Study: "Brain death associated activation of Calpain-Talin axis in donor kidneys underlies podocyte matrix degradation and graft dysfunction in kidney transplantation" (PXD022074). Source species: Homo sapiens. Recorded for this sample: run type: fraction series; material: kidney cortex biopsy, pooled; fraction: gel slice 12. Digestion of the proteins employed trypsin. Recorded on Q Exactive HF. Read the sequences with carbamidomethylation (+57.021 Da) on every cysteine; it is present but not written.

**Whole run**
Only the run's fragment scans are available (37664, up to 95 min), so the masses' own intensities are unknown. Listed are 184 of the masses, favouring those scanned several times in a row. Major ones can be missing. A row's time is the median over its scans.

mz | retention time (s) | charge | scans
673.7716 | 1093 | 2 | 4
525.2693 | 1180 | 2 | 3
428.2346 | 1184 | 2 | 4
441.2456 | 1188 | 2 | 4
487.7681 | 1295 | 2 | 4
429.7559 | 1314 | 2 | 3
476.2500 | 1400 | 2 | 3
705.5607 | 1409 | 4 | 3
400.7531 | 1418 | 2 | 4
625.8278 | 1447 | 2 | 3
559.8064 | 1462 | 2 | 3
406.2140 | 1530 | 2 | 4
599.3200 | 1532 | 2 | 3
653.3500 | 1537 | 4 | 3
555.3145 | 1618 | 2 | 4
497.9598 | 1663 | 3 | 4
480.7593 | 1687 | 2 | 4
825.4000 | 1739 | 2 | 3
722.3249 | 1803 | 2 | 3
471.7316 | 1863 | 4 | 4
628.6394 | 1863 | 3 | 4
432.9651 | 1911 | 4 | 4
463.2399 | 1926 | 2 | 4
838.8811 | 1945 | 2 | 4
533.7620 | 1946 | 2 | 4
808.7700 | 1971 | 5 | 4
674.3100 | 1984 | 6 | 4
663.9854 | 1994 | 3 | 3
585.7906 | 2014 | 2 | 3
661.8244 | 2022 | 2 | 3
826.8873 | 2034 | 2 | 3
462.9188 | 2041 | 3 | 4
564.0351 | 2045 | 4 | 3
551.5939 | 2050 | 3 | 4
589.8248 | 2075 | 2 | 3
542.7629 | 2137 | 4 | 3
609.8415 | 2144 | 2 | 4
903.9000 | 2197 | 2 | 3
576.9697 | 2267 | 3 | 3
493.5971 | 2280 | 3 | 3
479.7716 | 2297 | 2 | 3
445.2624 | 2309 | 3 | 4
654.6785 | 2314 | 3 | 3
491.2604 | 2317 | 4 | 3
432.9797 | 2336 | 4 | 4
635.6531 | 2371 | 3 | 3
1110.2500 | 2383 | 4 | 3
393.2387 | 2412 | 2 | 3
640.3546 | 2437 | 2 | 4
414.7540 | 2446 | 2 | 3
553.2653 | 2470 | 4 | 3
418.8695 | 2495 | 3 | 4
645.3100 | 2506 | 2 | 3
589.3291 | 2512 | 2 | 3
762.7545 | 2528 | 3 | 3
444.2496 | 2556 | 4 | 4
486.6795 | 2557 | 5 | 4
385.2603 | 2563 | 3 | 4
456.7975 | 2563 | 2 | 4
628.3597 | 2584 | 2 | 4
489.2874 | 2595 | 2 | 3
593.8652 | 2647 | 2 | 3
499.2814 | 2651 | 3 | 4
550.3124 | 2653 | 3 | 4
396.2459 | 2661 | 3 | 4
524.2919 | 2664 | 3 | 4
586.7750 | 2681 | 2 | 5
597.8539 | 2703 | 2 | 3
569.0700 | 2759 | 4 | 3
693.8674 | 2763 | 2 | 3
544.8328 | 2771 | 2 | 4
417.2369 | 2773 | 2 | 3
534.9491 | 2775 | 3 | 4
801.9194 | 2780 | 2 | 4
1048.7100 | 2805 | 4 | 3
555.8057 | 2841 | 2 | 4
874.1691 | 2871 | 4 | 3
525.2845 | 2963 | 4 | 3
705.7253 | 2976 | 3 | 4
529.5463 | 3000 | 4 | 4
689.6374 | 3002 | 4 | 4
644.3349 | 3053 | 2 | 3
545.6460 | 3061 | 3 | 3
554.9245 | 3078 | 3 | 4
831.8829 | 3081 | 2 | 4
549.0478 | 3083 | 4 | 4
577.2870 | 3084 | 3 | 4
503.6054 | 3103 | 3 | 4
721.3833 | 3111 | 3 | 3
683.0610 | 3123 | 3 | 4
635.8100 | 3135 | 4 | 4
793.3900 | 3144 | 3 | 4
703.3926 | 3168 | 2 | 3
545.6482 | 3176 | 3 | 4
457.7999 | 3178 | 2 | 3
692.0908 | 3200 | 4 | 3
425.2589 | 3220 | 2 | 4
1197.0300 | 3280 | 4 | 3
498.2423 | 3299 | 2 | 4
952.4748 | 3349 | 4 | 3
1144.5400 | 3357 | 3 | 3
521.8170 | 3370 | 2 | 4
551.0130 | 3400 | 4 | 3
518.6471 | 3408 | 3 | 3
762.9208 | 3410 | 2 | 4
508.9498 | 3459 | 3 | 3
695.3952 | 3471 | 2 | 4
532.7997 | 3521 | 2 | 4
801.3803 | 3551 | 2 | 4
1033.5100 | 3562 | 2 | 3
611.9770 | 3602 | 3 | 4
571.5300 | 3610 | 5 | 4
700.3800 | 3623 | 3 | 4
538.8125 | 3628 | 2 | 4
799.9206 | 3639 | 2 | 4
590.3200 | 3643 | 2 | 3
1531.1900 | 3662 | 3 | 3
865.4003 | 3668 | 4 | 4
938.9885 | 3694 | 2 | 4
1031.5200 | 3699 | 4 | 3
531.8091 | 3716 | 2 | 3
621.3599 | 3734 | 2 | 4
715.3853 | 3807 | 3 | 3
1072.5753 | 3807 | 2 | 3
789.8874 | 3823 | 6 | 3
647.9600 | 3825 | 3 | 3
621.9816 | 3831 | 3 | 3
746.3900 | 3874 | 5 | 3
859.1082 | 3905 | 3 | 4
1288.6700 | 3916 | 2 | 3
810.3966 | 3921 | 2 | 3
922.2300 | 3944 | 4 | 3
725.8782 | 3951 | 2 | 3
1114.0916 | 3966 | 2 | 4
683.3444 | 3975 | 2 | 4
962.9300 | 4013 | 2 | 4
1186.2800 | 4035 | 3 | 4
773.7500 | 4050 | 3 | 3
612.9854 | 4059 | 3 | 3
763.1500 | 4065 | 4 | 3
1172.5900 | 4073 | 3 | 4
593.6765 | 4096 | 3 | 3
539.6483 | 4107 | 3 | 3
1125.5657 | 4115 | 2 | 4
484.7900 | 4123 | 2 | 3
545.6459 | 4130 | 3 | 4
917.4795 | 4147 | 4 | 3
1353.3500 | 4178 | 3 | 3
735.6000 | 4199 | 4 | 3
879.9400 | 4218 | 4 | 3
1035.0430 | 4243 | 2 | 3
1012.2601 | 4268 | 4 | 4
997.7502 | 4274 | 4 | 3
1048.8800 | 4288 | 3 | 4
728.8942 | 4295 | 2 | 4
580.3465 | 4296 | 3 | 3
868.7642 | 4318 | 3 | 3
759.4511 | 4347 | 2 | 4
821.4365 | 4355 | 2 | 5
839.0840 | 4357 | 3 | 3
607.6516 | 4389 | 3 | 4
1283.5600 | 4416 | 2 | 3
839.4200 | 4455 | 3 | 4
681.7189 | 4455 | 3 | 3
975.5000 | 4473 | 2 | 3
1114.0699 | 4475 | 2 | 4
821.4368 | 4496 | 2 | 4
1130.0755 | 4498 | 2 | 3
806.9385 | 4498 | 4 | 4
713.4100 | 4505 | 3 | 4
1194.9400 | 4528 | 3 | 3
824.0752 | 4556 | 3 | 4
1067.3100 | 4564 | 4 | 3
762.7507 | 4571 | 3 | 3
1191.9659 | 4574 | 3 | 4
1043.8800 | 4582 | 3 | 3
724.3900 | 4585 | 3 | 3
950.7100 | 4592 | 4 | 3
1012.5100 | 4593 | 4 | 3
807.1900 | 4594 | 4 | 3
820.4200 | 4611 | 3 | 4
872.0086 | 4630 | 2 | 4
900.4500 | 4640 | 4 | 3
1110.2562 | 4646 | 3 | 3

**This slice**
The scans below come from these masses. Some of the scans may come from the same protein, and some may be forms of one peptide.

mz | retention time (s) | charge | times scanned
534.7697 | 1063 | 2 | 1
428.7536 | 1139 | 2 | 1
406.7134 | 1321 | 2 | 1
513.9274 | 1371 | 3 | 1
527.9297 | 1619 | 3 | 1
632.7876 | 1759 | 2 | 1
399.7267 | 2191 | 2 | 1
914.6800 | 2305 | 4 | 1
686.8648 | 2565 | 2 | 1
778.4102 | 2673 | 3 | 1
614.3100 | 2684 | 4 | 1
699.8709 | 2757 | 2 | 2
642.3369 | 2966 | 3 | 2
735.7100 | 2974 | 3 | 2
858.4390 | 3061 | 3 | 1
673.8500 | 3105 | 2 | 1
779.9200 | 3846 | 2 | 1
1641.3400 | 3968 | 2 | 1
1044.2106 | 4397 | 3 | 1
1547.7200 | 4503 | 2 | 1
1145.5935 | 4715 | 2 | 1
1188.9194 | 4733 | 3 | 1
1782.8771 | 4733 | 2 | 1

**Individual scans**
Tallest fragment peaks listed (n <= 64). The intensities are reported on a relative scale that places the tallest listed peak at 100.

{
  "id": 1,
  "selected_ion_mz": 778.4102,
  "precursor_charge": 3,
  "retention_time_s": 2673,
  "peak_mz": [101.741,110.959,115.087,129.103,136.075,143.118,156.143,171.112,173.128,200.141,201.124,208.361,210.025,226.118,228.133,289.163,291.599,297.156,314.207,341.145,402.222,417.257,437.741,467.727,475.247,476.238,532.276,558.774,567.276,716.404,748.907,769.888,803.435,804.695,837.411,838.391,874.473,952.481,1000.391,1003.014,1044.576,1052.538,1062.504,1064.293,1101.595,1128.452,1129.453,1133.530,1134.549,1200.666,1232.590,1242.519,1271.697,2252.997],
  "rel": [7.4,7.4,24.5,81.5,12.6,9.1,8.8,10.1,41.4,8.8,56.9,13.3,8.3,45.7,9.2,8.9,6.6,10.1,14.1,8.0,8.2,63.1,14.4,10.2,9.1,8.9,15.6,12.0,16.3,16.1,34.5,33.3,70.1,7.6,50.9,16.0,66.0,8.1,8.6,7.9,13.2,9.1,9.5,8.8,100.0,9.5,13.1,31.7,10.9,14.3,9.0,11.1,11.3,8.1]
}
Best hit: KTVTYEDPQAVGGLASALDNRK [confident, 99%]
Protein: TOM1-like protein 2 (TOM1L2, Q6ZVM7)
Ions assigned:
129.103: y1-H2O
136.075: imm Y
143.118: int(AV-CO)
171.112: int(AV)
173.128: int(TV-CO)
201.124: int(TV)
226.118: int(PQ)
228.133: int(AVG)
297.156: int(PQA)
341.145: int(DPQ)
402.222: y7²⁺
417.257: y3
437.741: y8²⁺
467.727: b8²⁺
532.276: y4
558.774: b10-NH3²⁺
567.276: b10²⁺
716.404: y6
748.907: y15²⁺
803.435: y7
837.411: b7
874.473: y8
952.481: y18²⁺
1003.014: y19²⁺
1044.576: y10
1052.538: y20²⁺
1062.504: b9
1101.595: y11
1133.530: b10
1200.666: y12
1271.697: y13

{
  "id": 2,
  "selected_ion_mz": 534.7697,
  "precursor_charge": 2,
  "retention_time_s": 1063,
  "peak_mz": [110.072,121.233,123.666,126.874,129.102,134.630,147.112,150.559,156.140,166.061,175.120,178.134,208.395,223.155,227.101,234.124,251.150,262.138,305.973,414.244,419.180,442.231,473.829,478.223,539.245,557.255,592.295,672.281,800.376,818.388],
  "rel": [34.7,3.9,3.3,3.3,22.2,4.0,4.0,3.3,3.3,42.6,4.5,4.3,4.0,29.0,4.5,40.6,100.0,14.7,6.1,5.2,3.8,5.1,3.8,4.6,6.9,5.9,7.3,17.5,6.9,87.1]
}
Best hit: LHPESKDDK [confident, 99%]
Protein: T-complex protein 1 subunit alpha (TCP1, P17987)
Ions assigned:
110.072: imm H
129.102: y1-H2O
147.112: y1
223.155: a2
227.101: int(PE)
251.150: b2
262.138: y2
442.231: int(PESK)
478.223: y8²⁺
557.255: int(PESKD)
592.295: y5
672.281: int(PESKDD)
800.376: y7-H2O
818.388: y7

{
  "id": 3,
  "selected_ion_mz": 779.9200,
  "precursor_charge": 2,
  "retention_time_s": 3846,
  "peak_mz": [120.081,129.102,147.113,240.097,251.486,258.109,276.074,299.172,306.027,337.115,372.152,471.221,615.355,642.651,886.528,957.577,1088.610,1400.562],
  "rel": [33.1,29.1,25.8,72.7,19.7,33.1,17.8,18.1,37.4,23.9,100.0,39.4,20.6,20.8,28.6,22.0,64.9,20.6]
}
Best hit: [Acetyl]-SQNVMAAASIANIVK [possible, 40%]
Protein: T-complex protein 1 subunit alpha (TCP1, P17987), if the peptide is right
Ions assigned:
129.102: y1-H2O
147.113: y1
240.097: b2-H2O
258.109: b2
299.172: int(IAN)
372.152: b3
471.221: b4
886.528: y9
957.577: y10
1088.610: y11

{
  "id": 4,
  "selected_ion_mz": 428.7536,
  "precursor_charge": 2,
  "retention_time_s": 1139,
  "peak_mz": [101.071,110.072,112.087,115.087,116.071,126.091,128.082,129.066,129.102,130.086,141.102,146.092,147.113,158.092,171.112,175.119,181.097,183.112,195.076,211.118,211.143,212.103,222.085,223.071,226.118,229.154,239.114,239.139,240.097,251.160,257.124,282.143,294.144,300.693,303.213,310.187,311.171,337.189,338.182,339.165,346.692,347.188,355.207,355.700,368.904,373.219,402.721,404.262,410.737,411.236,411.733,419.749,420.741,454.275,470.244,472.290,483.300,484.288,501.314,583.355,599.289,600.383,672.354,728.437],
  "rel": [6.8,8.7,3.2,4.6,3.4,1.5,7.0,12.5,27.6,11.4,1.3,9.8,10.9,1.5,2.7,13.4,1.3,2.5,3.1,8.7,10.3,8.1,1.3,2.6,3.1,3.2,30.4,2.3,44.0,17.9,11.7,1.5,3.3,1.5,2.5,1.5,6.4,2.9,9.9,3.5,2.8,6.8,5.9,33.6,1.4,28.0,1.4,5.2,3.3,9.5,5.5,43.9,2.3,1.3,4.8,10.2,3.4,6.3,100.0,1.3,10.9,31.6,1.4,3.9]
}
Best hit: QQVPTRK [confident, 99%]
Protein: Translation initiation factor eIF2B subunit delta (EIF2B4, Q9UI10)
Ions assigned:
101.071: a1
112.087: imm R-NH3
129.102: y1-H2O
130.086: y1-NH3
147.113: y1
239.114: b2-H2O
240.097: b2-NH3
251.160: y4²⁺
257.124: b2
300.693: y5²⁺
303.213: y2
338.182: b3-H2O
339.165: b3-NH3
346.692: b6-H2O²⁺
347.188: b6-NH3²⁺
355.207: int(PTR)
355.700: b6²⁺
404.262: y3
419.749: parent-H2O²⁺
454.275: int(VPTR)
483.300: y4-H2O
484.288: y4-NH3
501.314: y4
583.355: y5-NH3
600.383: y5
728.437: y6

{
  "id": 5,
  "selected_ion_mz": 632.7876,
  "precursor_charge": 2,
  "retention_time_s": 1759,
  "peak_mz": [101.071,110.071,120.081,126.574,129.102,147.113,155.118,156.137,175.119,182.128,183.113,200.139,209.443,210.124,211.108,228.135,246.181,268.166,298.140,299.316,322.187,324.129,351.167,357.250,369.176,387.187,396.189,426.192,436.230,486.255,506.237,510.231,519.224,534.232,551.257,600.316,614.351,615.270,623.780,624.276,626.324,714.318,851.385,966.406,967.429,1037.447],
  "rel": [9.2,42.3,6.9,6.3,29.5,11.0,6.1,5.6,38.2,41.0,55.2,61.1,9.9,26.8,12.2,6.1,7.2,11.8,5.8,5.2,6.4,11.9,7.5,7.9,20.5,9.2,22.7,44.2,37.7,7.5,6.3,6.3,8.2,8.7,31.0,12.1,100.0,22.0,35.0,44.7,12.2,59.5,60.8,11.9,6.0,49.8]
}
Best hit: QVADHYDNFR [confident, 99%]
Protein: Methionine--tRNA ligase, mitochondrial (MARS2, Q96GW9)
Ions assigned:
101.071: a1
110.071: imm H
120.081: imm F
175.119: y1
200.139: a2
210.124: b2-H2O
211.108: b2-NH3
228.135: b2
322.187: y2
324.129: int(ADH)
396.189: b4-H2O
426.192: y6²⁺
436.230: y3
519.224: y8²⁺
534.232: b5-NH3
551.257: b5
623.780: parent-H2O²⁺
624.276: parent-NH3²⁺
714.318: b6
851.385: y6
966.406: y7
1037.447: y8

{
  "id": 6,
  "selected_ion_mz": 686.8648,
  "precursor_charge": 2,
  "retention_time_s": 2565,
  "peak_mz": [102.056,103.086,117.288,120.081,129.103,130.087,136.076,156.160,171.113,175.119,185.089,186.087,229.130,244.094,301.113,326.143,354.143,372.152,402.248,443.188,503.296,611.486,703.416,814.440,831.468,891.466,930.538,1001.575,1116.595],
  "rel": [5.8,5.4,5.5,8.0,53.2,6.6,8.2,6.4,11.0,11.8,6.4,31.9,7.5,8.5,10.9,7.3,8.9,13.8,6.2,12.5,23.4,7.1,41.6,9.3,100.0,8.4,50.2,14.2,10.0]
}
Best hit: AGGADAVQTVTGGLR [confident, 99%]
Protein: EH domain-containing protein 4 (EHD4, Q9H223)
Ions assigned:
171.113: int(AV)
175.119: y1
186.087: b3
244.094: int(GAD)
301.113: int(GGAD)
354.143: b5-H2O
372.152: b5
402.248: y4
443.188: b6
503.296: y5
703.416: y7
814.440: y8-NH3
831.468: y8
930.538: y9
1001.575: y10
1116.595: y11

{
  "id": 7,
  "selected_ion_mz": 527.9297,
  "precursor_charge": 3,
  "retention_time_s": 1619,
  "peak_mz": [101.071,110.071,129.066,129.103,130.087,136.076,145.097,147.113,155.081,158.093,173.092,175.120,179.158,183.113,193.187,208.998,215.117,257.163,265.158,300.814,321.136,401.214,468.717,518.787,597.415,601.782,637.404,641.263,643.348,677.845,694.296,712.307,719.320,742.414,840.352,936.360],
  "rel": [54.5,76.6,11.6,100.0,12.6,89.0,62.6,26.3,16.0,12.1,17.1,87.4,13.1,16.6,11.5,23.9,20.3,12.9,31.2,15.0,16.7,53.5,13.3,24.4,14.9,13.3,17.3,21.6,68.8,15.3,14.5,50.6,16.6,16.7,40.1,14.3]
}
Best hit: [Acetyl]-AFHNEAQVNPERK [likely, 80%]
Protein: T-complex protein 1 subunit alpha (TCP1, P17987), if the peptide is right
Ions assigned:
101.071: imm Q
110.071: imm H
129.103: y1-H2O
130.087: y1-NH3
147.113: y1
265.158: y4²⁺
321.136: b5²⁺
641.263: b5
643.348: y5
694.296: b6-H2O
712.307: b6
742.414: y6
840.352: b7

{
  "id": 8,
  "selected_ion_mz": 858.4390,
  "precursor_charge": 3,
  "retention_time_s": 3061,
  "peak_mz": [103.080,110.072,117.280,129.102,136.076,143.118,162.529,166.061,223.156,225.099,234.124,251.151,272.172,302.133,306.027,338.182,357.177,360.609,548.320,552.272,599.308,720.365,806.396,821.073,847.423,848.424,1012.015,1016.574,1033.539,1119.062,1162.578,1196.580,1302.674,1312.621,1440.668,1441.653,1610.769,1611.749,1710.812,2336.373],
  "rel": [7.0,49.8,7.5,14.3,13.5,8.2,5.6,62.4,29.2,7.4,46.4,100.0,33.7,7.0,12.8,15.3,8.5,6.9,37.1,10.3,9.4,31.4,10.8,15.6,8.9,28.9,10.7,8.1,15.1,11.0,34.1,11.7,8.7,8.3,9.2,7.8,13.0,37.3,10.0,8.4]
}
Best hit: IHSVDLQAVGLEDYGKQGDYIPR [probable, 90%]
Protein: Acyl-CoA dehydrogenase family member 10 (ACAD10, Q6JQN1)
Ions assigned:
110.072: imm H
136.076: imm Y
223.156: a2
225.099: int(HS)
251.151: b2
272.172: y2
302.133: int(SVD)
338.182: b3
357.177: int(DLQ)
548.320: y4
552.272: b5
720.365: y6
847.423: b8-NH3
848.424: y7
1033.539: y9
1440.668: y12
1610.769: y14

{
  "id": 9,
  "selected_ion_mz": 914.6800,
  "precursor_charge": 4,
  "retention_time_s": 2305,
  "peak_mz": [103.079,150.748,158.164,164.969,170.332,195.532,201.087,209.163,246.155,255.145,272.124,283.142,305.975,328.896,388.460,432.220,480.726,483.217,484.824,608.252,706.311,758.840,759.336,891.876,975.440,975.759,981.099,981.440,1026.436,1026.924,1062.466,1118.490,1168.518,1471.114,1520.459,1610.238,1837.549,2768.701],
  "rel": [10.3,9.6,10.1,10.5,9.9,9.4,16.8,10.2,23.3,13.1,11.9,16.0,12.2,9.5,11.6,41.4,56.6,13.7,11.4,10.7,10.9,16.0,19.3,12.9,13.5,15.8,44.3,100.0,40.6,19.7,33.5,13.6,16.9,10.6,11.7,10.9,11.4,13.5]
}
Best hit: AGTAEAVIPENHEVLAGPDEHPQDTDARDADGEAR as its M+2 isotope [possible, 55%]
Protein: Ubiquitin carboxyl-terminal hydrolase MINDY-1 (MINDY1, Q8N5J2), if the peptide is right
Ions assigned:
246.155: y2
272.124: int(AEA)
283.142: b4-H2O
432.220: y4
480.726: y9²⁺
483.217: b6-H2O
706.311: int(PENHEV)
758.840: y14²⁺
759.336: y14²⁺ iso1
891.876: y16²⁺
981.099: y27³⁺
981.440: y27³⁺ iso1
1026.436: y19²⁺
1118.490: y21²⁺

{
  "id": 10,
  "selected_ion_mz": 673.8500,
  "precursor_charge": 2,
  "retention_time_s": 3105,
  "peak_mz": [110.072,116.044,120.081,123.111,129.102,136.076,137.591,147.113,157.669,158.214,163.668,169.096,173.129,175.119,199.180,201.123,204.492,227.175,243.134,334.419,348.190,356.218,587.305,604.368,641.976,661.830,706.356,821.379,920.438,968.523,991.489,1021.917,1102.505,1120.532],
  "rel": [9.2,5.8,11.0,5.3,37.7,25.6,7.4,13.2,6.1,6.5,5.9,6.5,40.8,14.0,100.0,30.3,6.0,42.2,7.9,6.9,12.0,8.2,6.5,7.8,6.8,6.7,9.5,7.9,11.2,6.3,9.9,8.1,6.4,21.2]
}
Best hit: LIEAVDNMLSNK [confident, 99%]
Protein: EH domain-containing protein 4 (EHD4, Q9H223)
Ions assigned:
129.102: y1-H2O
147.113: y1
173.129: int(LS-CO)
199.180: a2
201.123: int(LS)
227.175: b2
243.134: int(IE)
348.190: y3
356.218: b3
706.356: y6
821.379: y7
991.489: y9
1120.532: y10

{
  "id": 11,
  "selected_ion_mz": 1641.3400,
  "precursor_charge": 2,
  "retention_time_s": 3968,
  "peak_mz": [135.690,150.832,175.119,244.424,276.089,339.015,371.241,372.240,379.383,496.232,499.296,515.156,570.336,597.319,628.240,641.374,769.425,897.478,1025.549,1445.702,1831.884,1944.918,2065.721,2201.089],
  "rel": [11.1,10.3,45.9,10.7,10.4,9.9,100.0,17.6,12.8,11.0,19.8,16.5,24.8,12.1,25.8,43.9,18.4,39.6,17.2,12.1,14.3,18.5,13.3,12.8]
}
Best hit: GPLGLTDLELAQQLQQEEYQQQQAAQPVR as its M+2 isotope [unlikely, 30%] / GPLGLTDLELAQQLQ[Deamidated]QEEYQQQQAAQPVR as its M+1 isotope [unlikely, 25%] / GPLGLTDLELAQQLQQ[Deamidated]EEYQQQQAAQPVR as its M+1 isotope [unlikely, 25%]
Either deamidation, or the instrument picked a heavier isotope.
Protein: Ubiquitin carboxyl-terminal hydrolase MINDY-1 (MINDY1, Q8N5J2)
Ions assigned, taking the likeliest candidate:
175.119: y1
371.241: y3
499.296: y4
570.336: y5
641.374: y6
769.425: y7
1025.549: y9
1445.702: y12

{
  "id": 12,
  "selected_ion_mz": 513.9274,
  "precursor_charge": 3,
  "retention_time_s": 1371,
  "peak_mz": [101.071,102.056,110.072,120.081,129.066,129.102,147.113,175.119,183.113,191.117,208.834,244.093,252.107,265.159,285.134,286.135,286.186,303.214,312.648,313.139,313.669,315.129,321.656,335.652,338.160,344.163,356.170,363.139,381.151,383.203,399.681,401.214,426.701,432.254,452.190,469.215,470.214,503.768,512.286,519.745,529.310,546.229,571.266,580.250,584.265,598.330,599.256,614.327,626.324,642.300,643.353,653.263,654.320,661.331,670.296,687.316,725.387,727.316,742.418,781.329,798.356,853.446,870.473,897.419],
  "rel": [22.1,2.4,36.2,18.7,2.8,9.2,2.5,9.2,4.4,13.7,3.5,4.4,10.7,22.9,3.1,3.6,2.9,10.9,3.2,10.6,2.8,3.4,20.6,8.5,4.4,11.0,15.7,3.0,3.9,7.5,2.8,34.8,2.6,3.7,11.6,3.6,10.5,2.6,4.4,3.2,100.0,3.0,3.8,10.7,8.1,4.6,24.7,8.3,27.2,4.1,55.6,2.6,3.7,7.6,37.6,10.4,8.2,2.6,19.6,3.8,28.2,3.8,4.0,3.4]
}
Best hit: AFHNEAQVNPERK [confident, 99%]
Protein: T-complex protein 1 subunit alpha (TCP1, P17987)
Ions assigned:
101.071: imm Q
102.056: imm E
110.072: imm H
120.081: imm F
129.102: y1-H2O
147.113: y1
191.117: a2
244.093: int(NE)
252.107: int(HN)
265.159: y4²⁺
285.134: int(FH)
286.186: y2-NH3
303.214: y2
313.669: y5-NH3²⁺
315.129: int(NEA)
335.652: b6²⁺
338.160: b3-H2O
356.170: b3
363.139: int(HNE-H2O)
381.151: int(HNE)
383.203: int(PER)
399.681: b7²⁺
432.254: y3
452.190: int(HNEA)
470.214: b4
512.286: y4-NH3
529.310: y4
571.266: a5
599.256: b5
626.324: y5-NH3
642.300: a6
643.353: y5
653.263: b6-NH3
661.331: y11²⁺
670.296: b6
725.387: y6-NH3
742.418: y6
781.329: b7-NH3
798.356: b7
853.446: y7-NH3
870.473: y7
897.419: b8

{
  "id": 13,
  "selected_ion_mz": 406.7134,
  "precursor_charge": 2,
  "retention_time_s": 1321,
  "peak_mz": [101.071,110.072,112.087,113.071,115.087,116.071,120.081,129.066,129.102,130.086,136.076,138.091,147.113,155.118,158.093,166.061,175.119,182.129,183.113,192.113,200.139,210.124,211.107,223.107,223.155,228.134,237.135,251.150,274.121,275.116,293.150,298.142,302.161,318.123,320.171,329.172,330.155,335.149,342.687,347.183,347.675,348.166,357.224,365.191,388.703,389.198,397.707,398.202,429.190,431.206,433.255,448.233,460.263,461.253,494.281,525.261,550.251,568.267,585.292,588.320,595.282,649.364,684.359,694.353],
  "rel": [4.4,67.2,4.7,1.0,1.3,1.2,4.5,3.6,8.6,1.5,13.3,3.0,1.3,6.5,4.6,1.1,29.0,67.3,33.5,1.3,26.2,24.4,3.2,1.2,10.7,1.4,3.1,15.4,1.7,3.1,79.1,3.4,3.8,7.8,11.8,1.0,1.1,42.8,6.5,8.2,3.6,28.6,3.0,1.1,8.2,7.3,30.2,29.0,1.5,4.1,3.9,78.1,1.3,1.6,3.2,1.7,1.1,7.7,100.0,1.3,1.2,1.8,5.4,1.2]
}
Best hit: GLGHSWR [possible, 45%]
Protein: Metabotropic glycine receptor (GPR158, Q5T848), if the peptide is right
Ions assigned:
110.072: imm H
112.087: imm R-NH3
158.093: y1-NH3
175.119: y1
200.139: a3
210.124: b3-H2O
228.134: b3
274.121: int(SW)
293.150: y4²⁺
347.183: b4-H2O
365.191: b4
397.707: parent-H2O²⁺
398.202: parent-NH3²⁺
431.206: y3-NH3
448.233: y3
568.267: y4-NH3
585.292: y4

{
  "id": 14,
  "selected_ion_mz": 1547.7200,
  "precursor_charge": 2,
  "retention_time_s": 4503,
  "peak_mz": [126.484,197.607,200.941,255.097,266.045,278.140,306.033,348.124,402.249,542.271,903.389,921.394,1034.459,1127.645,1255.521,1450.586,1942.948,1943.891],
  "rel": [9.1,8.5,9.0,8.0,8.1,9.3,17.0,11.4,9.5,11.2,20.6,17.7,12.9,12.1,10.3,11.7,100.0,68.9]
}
Best hit: VMSEMLTEMVPGQEDSSDLELLQELNR as its M+1 isotope [possible, 55%] / VMSEMLTEMVPGQ[Deamidated]EDSSDLELLQELNR [unlikely, 5%]
Either deamidation, or the instrument picked a heavier isotope.
Protein: TOM1-like protein 2 (TOM1L2, Q6ZVM7), if the peptide is right
Ions assigned, taking the likeliest candidate:
348.124: int(MSE)
402.249: y3
903.389: b8-H2O
921.394: b8
1127.645: y9
1942.948: y17

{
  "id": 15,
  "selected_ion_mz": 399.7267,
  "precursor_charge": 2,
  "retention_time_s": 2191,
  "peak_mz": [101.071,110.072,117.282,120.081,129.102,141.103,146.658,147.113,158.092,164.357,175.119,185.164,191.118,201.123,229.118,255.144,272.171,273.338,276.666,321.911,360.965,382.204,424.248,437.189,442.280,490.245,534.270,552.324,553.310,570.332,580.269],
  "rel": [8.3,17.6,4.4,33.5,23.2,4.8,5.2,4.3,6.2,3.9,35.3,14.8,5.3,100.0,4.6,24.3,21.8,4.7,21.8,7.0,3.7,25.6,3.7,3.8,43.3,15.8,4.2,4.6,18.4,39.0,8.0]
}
Best hit: DIQGLPR [likely, 80%]
Protein: EH domain-containing protein 2 (EHD2, Q9NZN4), if the peptide is right
Ions assigned:
101.071: imm Q
158.092: y1-NH3
175.119: y1
201.123: a2
229.118: b2
255.144: y2-NH3
272.171: y2
442.280: y4
553.310: y5-NH3
570.332: y5

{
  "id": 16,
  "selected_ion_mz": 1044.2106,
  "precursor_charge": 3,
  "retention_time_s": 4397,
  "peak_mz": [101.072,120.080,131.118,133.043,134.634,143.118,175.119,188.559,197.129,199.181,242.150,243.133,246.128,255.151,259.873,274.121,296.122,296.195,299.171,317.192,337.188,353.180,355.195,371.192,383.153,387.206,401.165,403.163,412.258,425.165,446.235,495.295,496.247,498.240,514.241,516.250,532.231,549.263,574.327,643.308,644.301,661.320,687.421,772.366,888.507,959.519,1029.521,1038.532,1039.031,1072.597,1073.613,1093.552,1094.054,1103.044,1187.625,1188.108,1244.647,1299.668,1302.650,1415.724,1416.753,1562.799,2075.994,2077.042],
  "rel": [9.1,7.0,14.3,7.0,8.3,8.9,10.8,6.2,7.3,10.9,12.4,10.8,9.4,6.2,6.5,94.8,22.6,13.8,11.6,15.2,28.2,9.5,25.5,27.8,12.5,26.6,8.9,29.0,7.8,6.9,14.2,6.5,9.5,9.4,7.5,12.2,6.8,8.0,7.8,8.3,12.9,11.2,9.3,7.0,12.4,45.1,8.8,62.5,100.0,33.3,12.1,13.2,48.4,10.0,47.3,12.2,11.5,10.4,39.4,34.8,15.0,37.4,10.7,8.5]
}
Best hit: LCLEQLGLQPSESIFLDDLGTNLKEAAR [confident, 99%]
Protein: Acyl-CoA dehydrogenase family member 10 (ACAD10, Q6JQN1)
Ions assigned:
101.072: imm Q
120.080: imm F
133.043: imm C(cam)
175.119: y1
242.150: int(QL)
243.133: int(LE)
246.128: a2
274.121: b2
299.171: int(QLG)
317.192: y3
353.180: int(LEQ-H2O)
371.192: int(LEQ)
387.206: b3
401.165: int(PSES)
403.163: int(CLE)
446.235: y4
498.240: b4-H2O
516.250: b4
574.327: y5
644.301: b5
661.320: int(PSESIF)
687.421: y6
959.519: y9
1029.521: y19-H2O²⁺
1038.532: y19²⁺
1039.031: y19²⁺ iso1
1072.597: y10
1093.552: y20-H2O²⁺
1094.054: y20-NH3²⁺
1187.625: y11
1299.668: y24-NH3²⁺
1302.650: y12
1415.724: y13
1562.799: y14

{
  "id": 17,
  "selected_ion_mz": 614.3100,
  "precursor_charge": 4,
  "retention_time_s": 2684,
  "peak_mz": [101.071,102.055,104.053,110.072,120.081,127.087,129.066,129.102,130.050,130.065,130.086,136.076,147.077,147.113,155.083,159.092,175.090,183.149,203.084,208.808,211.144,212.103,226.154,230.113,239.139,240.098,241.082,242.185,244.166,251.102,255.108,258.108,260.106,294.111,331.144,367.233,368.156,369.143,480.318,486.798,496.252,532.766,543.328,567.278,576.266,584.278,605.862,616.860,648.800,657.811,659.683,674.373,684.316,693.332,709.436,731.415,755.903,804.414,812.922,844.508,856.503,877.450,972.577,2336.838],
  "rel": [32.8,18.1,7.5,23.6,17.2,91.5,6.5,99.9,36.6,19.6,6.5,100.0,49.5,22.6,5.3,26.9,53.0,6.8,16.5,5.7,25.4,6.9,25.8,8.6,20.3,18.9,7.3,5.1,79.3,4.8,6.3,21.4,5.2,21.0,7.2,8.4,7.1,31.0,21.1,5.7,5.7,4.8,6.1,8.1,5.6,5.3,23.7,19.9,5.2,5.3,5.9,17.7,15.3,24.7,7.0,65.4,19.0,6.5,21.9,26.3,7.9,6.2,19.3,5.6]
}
Best hit: AMQEQLENYDFTKFHSLKPK [confident, 99%]
Protein: EH domain-containing protein 4 (EHD4, Q9H223)
Ions assigned:
101.071: imm Q
102.055: imm E
104.053: imm M
110.072: imm H
120.081: imm F
129.102: y1-H2O
130.086: y1-NH3
136.076: imm Y
147.113: y1
175.090: a2
203.084: b2
226.154: y2-H2O
244.166: y2
331.144: b3
543.328: y9²⁺
616.860: y10²⁺
674.373: y11²⁺
709.436: y6
755.903: y12²⁺
804.414: y13-NH3²⁺
812.922: y13²⁺
856.503: y7
877.450: y14²⁺

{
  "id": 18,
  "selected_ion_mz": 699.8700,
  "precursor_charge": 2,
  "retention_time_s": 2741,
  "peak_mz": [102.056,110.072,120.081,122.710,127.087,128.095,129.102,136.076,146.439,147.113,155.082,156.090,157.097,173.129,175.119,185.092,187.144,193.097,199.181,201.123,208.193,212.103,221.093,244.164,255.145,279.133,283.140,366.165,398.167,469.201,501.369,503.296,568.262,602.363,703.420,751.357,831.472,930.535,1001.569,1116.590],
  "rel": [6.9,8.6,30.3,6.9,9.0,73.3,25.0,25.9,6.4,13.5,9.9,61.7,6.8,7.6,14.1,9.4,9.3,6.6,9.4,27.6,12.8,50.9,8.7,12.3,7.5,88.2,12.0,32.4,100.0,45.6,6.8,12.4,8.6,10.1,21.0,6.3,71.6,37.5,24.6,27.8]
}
Relative to scan 6, this peptide measures about 26.01 Da heavier. The peaks in common include scan 6's y1, y5, y7, y8, y9, y10 and y11. Shifted by that mass: that scan's b3 to 212.103, b5 to 398.167, b6 to 469.201.
Best hit: [Delta:H(2)C(2)]-AGGADAVQTVTGGLR [probable, 90%]
Protein: EH domain-containing protein 4 (EHD4, Q9H223)
Ions assigned:
127.087: a2
155.082: b2
173.129: int(TV-CO)
175.119: y1
201.123: int(TV)
212.103: b3
255.145: a4
283.140: b4
398.167: b5
469.201: b6
503.296: y5
568.262: b7
602.363: y6
703.420: y7
831.472: y8
930.535: y9
1001.569: y10
1116.590: y11

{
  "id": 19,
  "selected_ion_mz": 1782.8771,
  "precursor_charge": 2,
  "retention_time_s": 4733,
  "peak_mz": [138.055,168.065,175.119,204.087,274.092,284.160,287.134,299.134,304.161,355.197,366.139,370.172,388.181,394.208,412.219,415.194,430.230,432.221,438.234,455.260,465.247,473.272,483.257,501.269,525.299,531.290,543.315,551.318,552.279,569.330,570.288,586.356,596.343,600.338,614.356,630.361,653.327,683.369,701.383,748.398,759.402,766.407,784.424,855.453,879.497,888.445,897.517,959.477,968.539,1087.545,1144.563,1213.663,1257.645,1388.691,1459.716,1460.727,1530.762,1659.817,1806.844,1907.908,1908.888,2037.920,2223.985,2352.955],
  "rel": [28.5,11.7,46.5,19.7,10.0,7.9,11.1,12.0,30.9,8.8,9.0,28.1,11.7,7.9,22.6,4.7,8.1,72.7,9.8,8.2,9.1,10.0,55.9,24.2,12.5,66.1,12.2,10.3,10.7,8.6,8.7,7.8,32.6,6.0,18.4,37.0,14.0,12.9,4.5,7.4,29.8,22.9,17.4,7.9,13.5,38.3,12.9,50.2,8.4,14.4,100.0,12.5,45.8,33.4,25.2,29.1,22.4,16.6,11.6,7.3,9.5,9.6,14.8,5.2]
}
Best hit: ASGATILSTLANLEGEETFEAAMLGQAEEVVQER [confident, 99%]
Protein: T-complex protein 1 subunit alpha (TCP1, P17987)
Ions assigned:
175.119: y1
287.134: b4
304.161: y2
370.172: b5-H2O
388.181: b5
415.194: y3-NH3
432.221: y3
473.272: a6
483.257: b6-H2O
501.269: b6
531.290: y4
586.356: a7
596.343: b7-H2O
614.356: b7
630.361: y5
683.369: b8-H2O
701.383: b8
759.402: y6
784.424: b9-H2O
888.445: y7
897.517: b10-H2O
959.477: y8
968.539: b11-H2O
1087.545: y9
1144.563: y10
1213.663: b13
1257.645: y11
1388.691: y12
1459.716: y13
1460.727: y13 iso1
1530.762: y14
1659.817: y15
1806.844: y16
1907.908: y17

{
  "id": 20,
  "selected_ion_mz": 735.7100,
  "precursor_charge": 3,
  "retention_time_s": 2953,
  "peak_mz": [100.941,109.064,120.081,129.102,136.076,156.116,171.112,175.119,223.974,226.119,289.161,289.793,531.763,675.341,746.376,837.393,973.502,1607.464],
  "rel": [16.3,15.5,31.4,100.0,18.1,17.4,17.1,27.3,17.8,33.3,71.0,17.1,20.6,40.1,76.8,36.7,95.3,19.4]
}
Against scan 1, the neutral mass is about 128.10 Da lighter. The peaks in common include scan 1's b7. Shifted by that mass: scan 1's y3 to 289.161 (y2 here), y7 to 675.341 (y6 here), y8 to 746.376 (y7 here), y11 to 973.502 (y10 here).
Best hit: KTVTYEDPQAVGGLASALDNR [probable, 90%]
Protein: TOM1-like protein 2 (TOM1L2, Q6ZVM7)
Ions assigned:
136.076: imm Y
171.112: int(AV)
175.119: y1
226.119: int(PQ)
289.161: y2
531.763: b9²⁺
675.341: y6
746.376: y7
837.393: b7
973.502: y10

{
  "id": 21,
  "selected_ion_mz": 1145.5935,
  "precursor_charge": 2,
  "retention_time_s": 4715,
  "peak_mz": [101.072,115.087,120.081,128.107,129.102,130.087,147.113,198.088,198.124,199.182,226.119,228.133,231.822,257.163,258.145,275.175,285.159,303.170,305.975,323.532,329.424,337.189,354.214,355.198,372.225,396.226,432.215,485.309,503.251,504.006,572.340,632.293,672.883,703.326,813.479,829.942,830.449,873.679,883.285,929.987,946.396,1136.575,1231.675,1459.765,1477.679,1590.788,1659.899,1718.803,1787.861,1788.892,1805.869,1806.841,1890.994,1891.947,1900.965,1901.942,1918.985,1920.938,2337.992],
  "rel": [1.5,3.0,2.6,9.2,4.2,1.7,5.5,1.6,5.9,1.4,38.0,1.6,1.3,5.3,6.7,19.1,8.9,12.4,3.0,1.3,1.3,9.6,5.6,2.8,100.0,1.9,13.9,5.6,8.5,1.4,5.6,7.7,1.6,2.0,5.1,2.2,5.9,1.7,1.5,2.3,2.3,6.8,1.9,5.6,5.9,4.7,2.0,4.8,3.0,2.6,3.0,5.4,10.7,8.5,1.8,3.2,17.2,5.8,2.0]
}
Best hit: [Acetyl]-LFEAEAQDLFRDIQSLPQK [probable, 90%]
Protein: EH domain-containing protein 4 (EHD4, Q9H223)
Ions assigned:
101.072: imm Q
120.081: imm F
128.107: a1
129.102: y1-H2O
130.087: y1-NH3
147.113: y1
198.124: int(PQ-CO)
226.119: int(PQ)
257.163: y2-H2O
258.145: y2-NH3
275.175: y2
285.159: b2-H2O
303.170: b2
354.214: y3-H2O
355.198: y3-NH3
372.225: y3
432.215: b3
485.309: y4
503.251: b4
572.340: y5
632.293: b5
672.883: y11²⁺
703.326: b6
813.479: y7
829.942: y14²⁺
929.987: y16²⁺
1136.575: parent-H2O²⁺
1231.675: y10
1459.765: y12
1477.679: b12
1590.788: b13
1787.861: b15-H2O
1805.869: b15
1900.965: b16-H2O
1901.942: b16-NH3
1918.985: b16

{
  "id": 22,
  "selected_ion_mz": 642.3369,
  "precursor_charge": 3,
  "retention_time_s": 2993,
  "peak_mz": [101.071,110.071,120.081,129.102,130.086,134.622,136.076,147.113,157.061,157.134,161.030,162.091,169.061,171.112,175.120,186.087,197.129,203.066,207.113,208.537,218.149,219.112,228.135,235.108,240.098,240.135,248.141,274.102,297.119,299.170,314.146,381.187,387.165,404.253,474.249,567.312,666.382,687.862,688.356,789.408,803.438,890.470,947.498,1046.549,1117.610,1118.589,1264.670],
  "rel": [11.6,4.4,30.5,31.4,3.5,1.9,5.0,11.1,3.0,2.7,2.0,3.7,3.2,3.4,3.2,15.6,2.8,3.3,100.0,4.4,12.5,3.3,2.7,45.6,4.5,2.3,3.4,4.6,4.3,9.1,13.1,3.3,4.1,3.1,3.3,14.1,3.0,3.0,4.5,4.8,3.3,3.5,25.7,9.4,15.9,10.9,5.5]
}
Best hit: SFIGQQFAVGSHVYSVAK [confident, 99%]
Protein: Phosphoglucomutase-like protein 5 (PGM5, Q15124)
Ions assigned:
101.071: imm Q
110.071: imm H
120.081: imm F
129.102: y1-H2O
130.086: y1-NH3
136.076: imm Y
147.113: y1
171.112: int(IG)
186.087: int(GQ)
207.113: a2
218.149: y2
219.112: int(FA)
228.135: int(AVG)
235.108: b2
299.170: int(IGQ)
314.146: int(GQQ)
381.187: int(VGSH)
404.253: y4
474.249: y9²⁺
567.312: y5
666.382: y6
687.862: y13-H2O²⁺
688.356: y13-NH3²⁺
789.408: y15²⁺
803.438: y7
890.470: y8
947.498: y9
1046.549: y10
1117.610: y11
1264.670: y12

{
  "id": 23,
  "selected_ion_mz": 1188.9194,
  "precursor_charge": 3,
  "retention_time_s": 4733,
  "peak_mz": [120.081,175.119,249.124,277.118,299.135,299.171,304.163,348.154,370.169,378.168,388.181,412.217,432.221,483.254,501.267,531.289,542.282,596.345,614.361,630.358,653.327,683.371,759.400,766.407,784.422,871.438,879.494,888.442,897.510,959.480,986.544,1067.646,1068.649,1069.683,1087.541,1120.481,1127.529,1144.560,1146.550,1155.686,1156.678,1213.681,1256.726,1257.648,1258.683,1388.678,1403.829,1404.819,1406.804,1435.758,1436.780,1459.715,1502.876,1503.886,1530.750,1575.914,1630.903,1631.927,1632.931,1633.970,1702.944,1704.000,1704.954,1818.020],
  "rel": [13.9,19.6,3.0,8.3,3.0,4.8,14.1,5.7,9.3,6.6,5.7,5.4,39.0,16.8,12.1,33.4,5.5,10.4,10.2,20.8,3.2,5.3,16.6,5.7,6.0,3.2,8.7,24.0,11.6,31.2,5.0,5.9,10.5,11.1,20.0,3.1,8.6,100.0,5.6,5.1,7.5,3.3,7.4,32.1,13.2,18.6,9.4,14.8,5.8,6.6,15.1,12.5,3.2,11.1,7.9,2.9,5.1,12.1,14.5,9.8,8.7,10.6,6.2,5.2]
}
Same neutral mass as scan 19, at another charge and at about the same time. Shared peaks include that scan's y7, y8, y9, y10, y11, y12, y13 and y14.
Best hit: ASGATILSTLANLEGEETFEAAMLGQAEEVVQER [confident, 99%]
Protein: T-complex protein 1 subunit alpha (TCP1, P17987)
Ions assigned:
120.081: imm F
175.119: y1
249.124: int(TF)
277.118: int(FE)
299.171: int(LAN)
304.163: y2
348.154: int(FEA)
370.169: b5-H2O
378.168: int(ETF)
388.181: b5
432.221: y3
483.254: b6-H2O
501.267: b6
531.289: y4
596.345: b7-H2O
630.358: y5
683.371: b8-H2O
759.400: y6
784.422: b9-H2O
888.442: y7
897.510: b10-H2O
959.480: y8
986.544: b11
1087.541: y9
1127.529: y10-NH3
1144.560: y10
1213.681: b13
1257.648: y11
1388.678: y12
1459.715: y13
1530.750: y14

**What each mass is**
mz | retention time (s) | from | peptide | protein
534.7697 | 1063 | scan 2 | LHPESKDDK | TCP1
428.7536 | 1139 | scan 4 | QQVPTRK | EIF2B4
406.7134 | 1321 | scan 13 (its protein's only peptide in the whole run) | GLGHSWR (only a guess) | GPR158, if the peptide is right (rests on one peptide)
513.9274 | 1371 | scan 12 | AFHNEAQVNPERK | TCP1
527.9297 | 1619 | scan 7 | [Acetyl]-AFHNEAQVNPERK (uncertain) | TCP1, if the peptide is right
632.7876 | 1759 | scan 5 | QVADHYDNFR | MARS2
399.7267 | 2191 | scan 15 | DIQGLPR (uncertain) | EHD2, if the peptide is right
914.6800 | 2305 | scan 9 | AGTAEAVIPENHEVLAGPDEHPQDTDARDADGEAR as its M+2 isotope (uncertain) | MINDY1, if the peptide is right
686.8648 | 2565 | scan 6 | AGGADAVQTVTGGLR | EHD4
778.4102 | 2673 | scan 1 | KTVTYEDPQAVGGLASALDNRK | TOM1L2
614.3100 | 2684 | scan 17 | AMQEQLENYDFTKFHSLKPK | EHD4
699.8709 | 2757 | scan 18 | [Delta:H(2)C(2)]-AGGADAVQTVTGGLR | EHD4
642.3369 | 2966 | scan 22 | SFIGQQFAVGSHVYSVAK | PGM5
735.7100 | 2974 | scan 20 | KTVTYEDPQAVGGLASALDNR | TOM1L2
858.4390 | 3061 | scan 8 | IHSVDLQAVGLEDYGKQGDYIPR | ACAD10
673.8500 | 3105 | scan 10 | LIEAVDNMLSNK | EHD4
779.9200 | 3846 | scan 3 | [Acetyl]-SQNVMAAASIANIVK (only a guess) | TCP1, if the peptide is right
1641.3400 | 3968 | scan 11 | GPLGLTDLELAQQLQQEEYQQQQAAQPVR as its M+2 isotope (uncertain) | MINDY1
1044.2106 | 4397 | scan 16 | LCLEQLGLQPSESIFLDDLGTNLKEAAR | ACAD10
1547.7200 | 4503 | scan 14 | VMSEMLTEMVPGQEDSSDLELLQELNR as its M+1 isotope (uncertain) | TOM1L2, if the peptide is right
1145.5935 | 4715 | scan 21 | [Acetyl]-LFEAEAQDLFRDIQSLPQK | EHD4
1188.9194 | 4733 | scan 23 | ASGATILSTLANLEGEETFEAAMLGQAEEVVQER | TCP1
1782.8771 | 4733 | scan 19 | ASGATILSTLANLEGEETFEAAMLGQAEEVVQER | TCP1

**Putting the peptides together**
- Scans 1 and 20: 2 peptides of TOM1-like protein 2 (TOM1L2, Q6ZVM7). These scans cover residues 400-421 of its 507 residues. Scan 14 may belong here too.
- Scans 2, 12, 19 and 23: 3 peptides of T-complex protein 1 subunit alpha (TCP1, P17987). These scans cover residues 322-355, 469-481 and 533-541 of its 556 residues. Scans 3 and 7 may belong here too.
- Scans 6, 10, 17, 18 and 21: 4 peptides of EH domain-containing protein 4 (EHD4, Q9H223). These scans cover residues 15-29, 273-291 and 361-392 of its 541 residues.
- Scans 8 and 16: 2 peptides of Acyl-CoA dehydrogenase family member 10 (ACAD10, Q6JQN1). These scans cover residues 196-223 and 398-420 of its 1059 residues.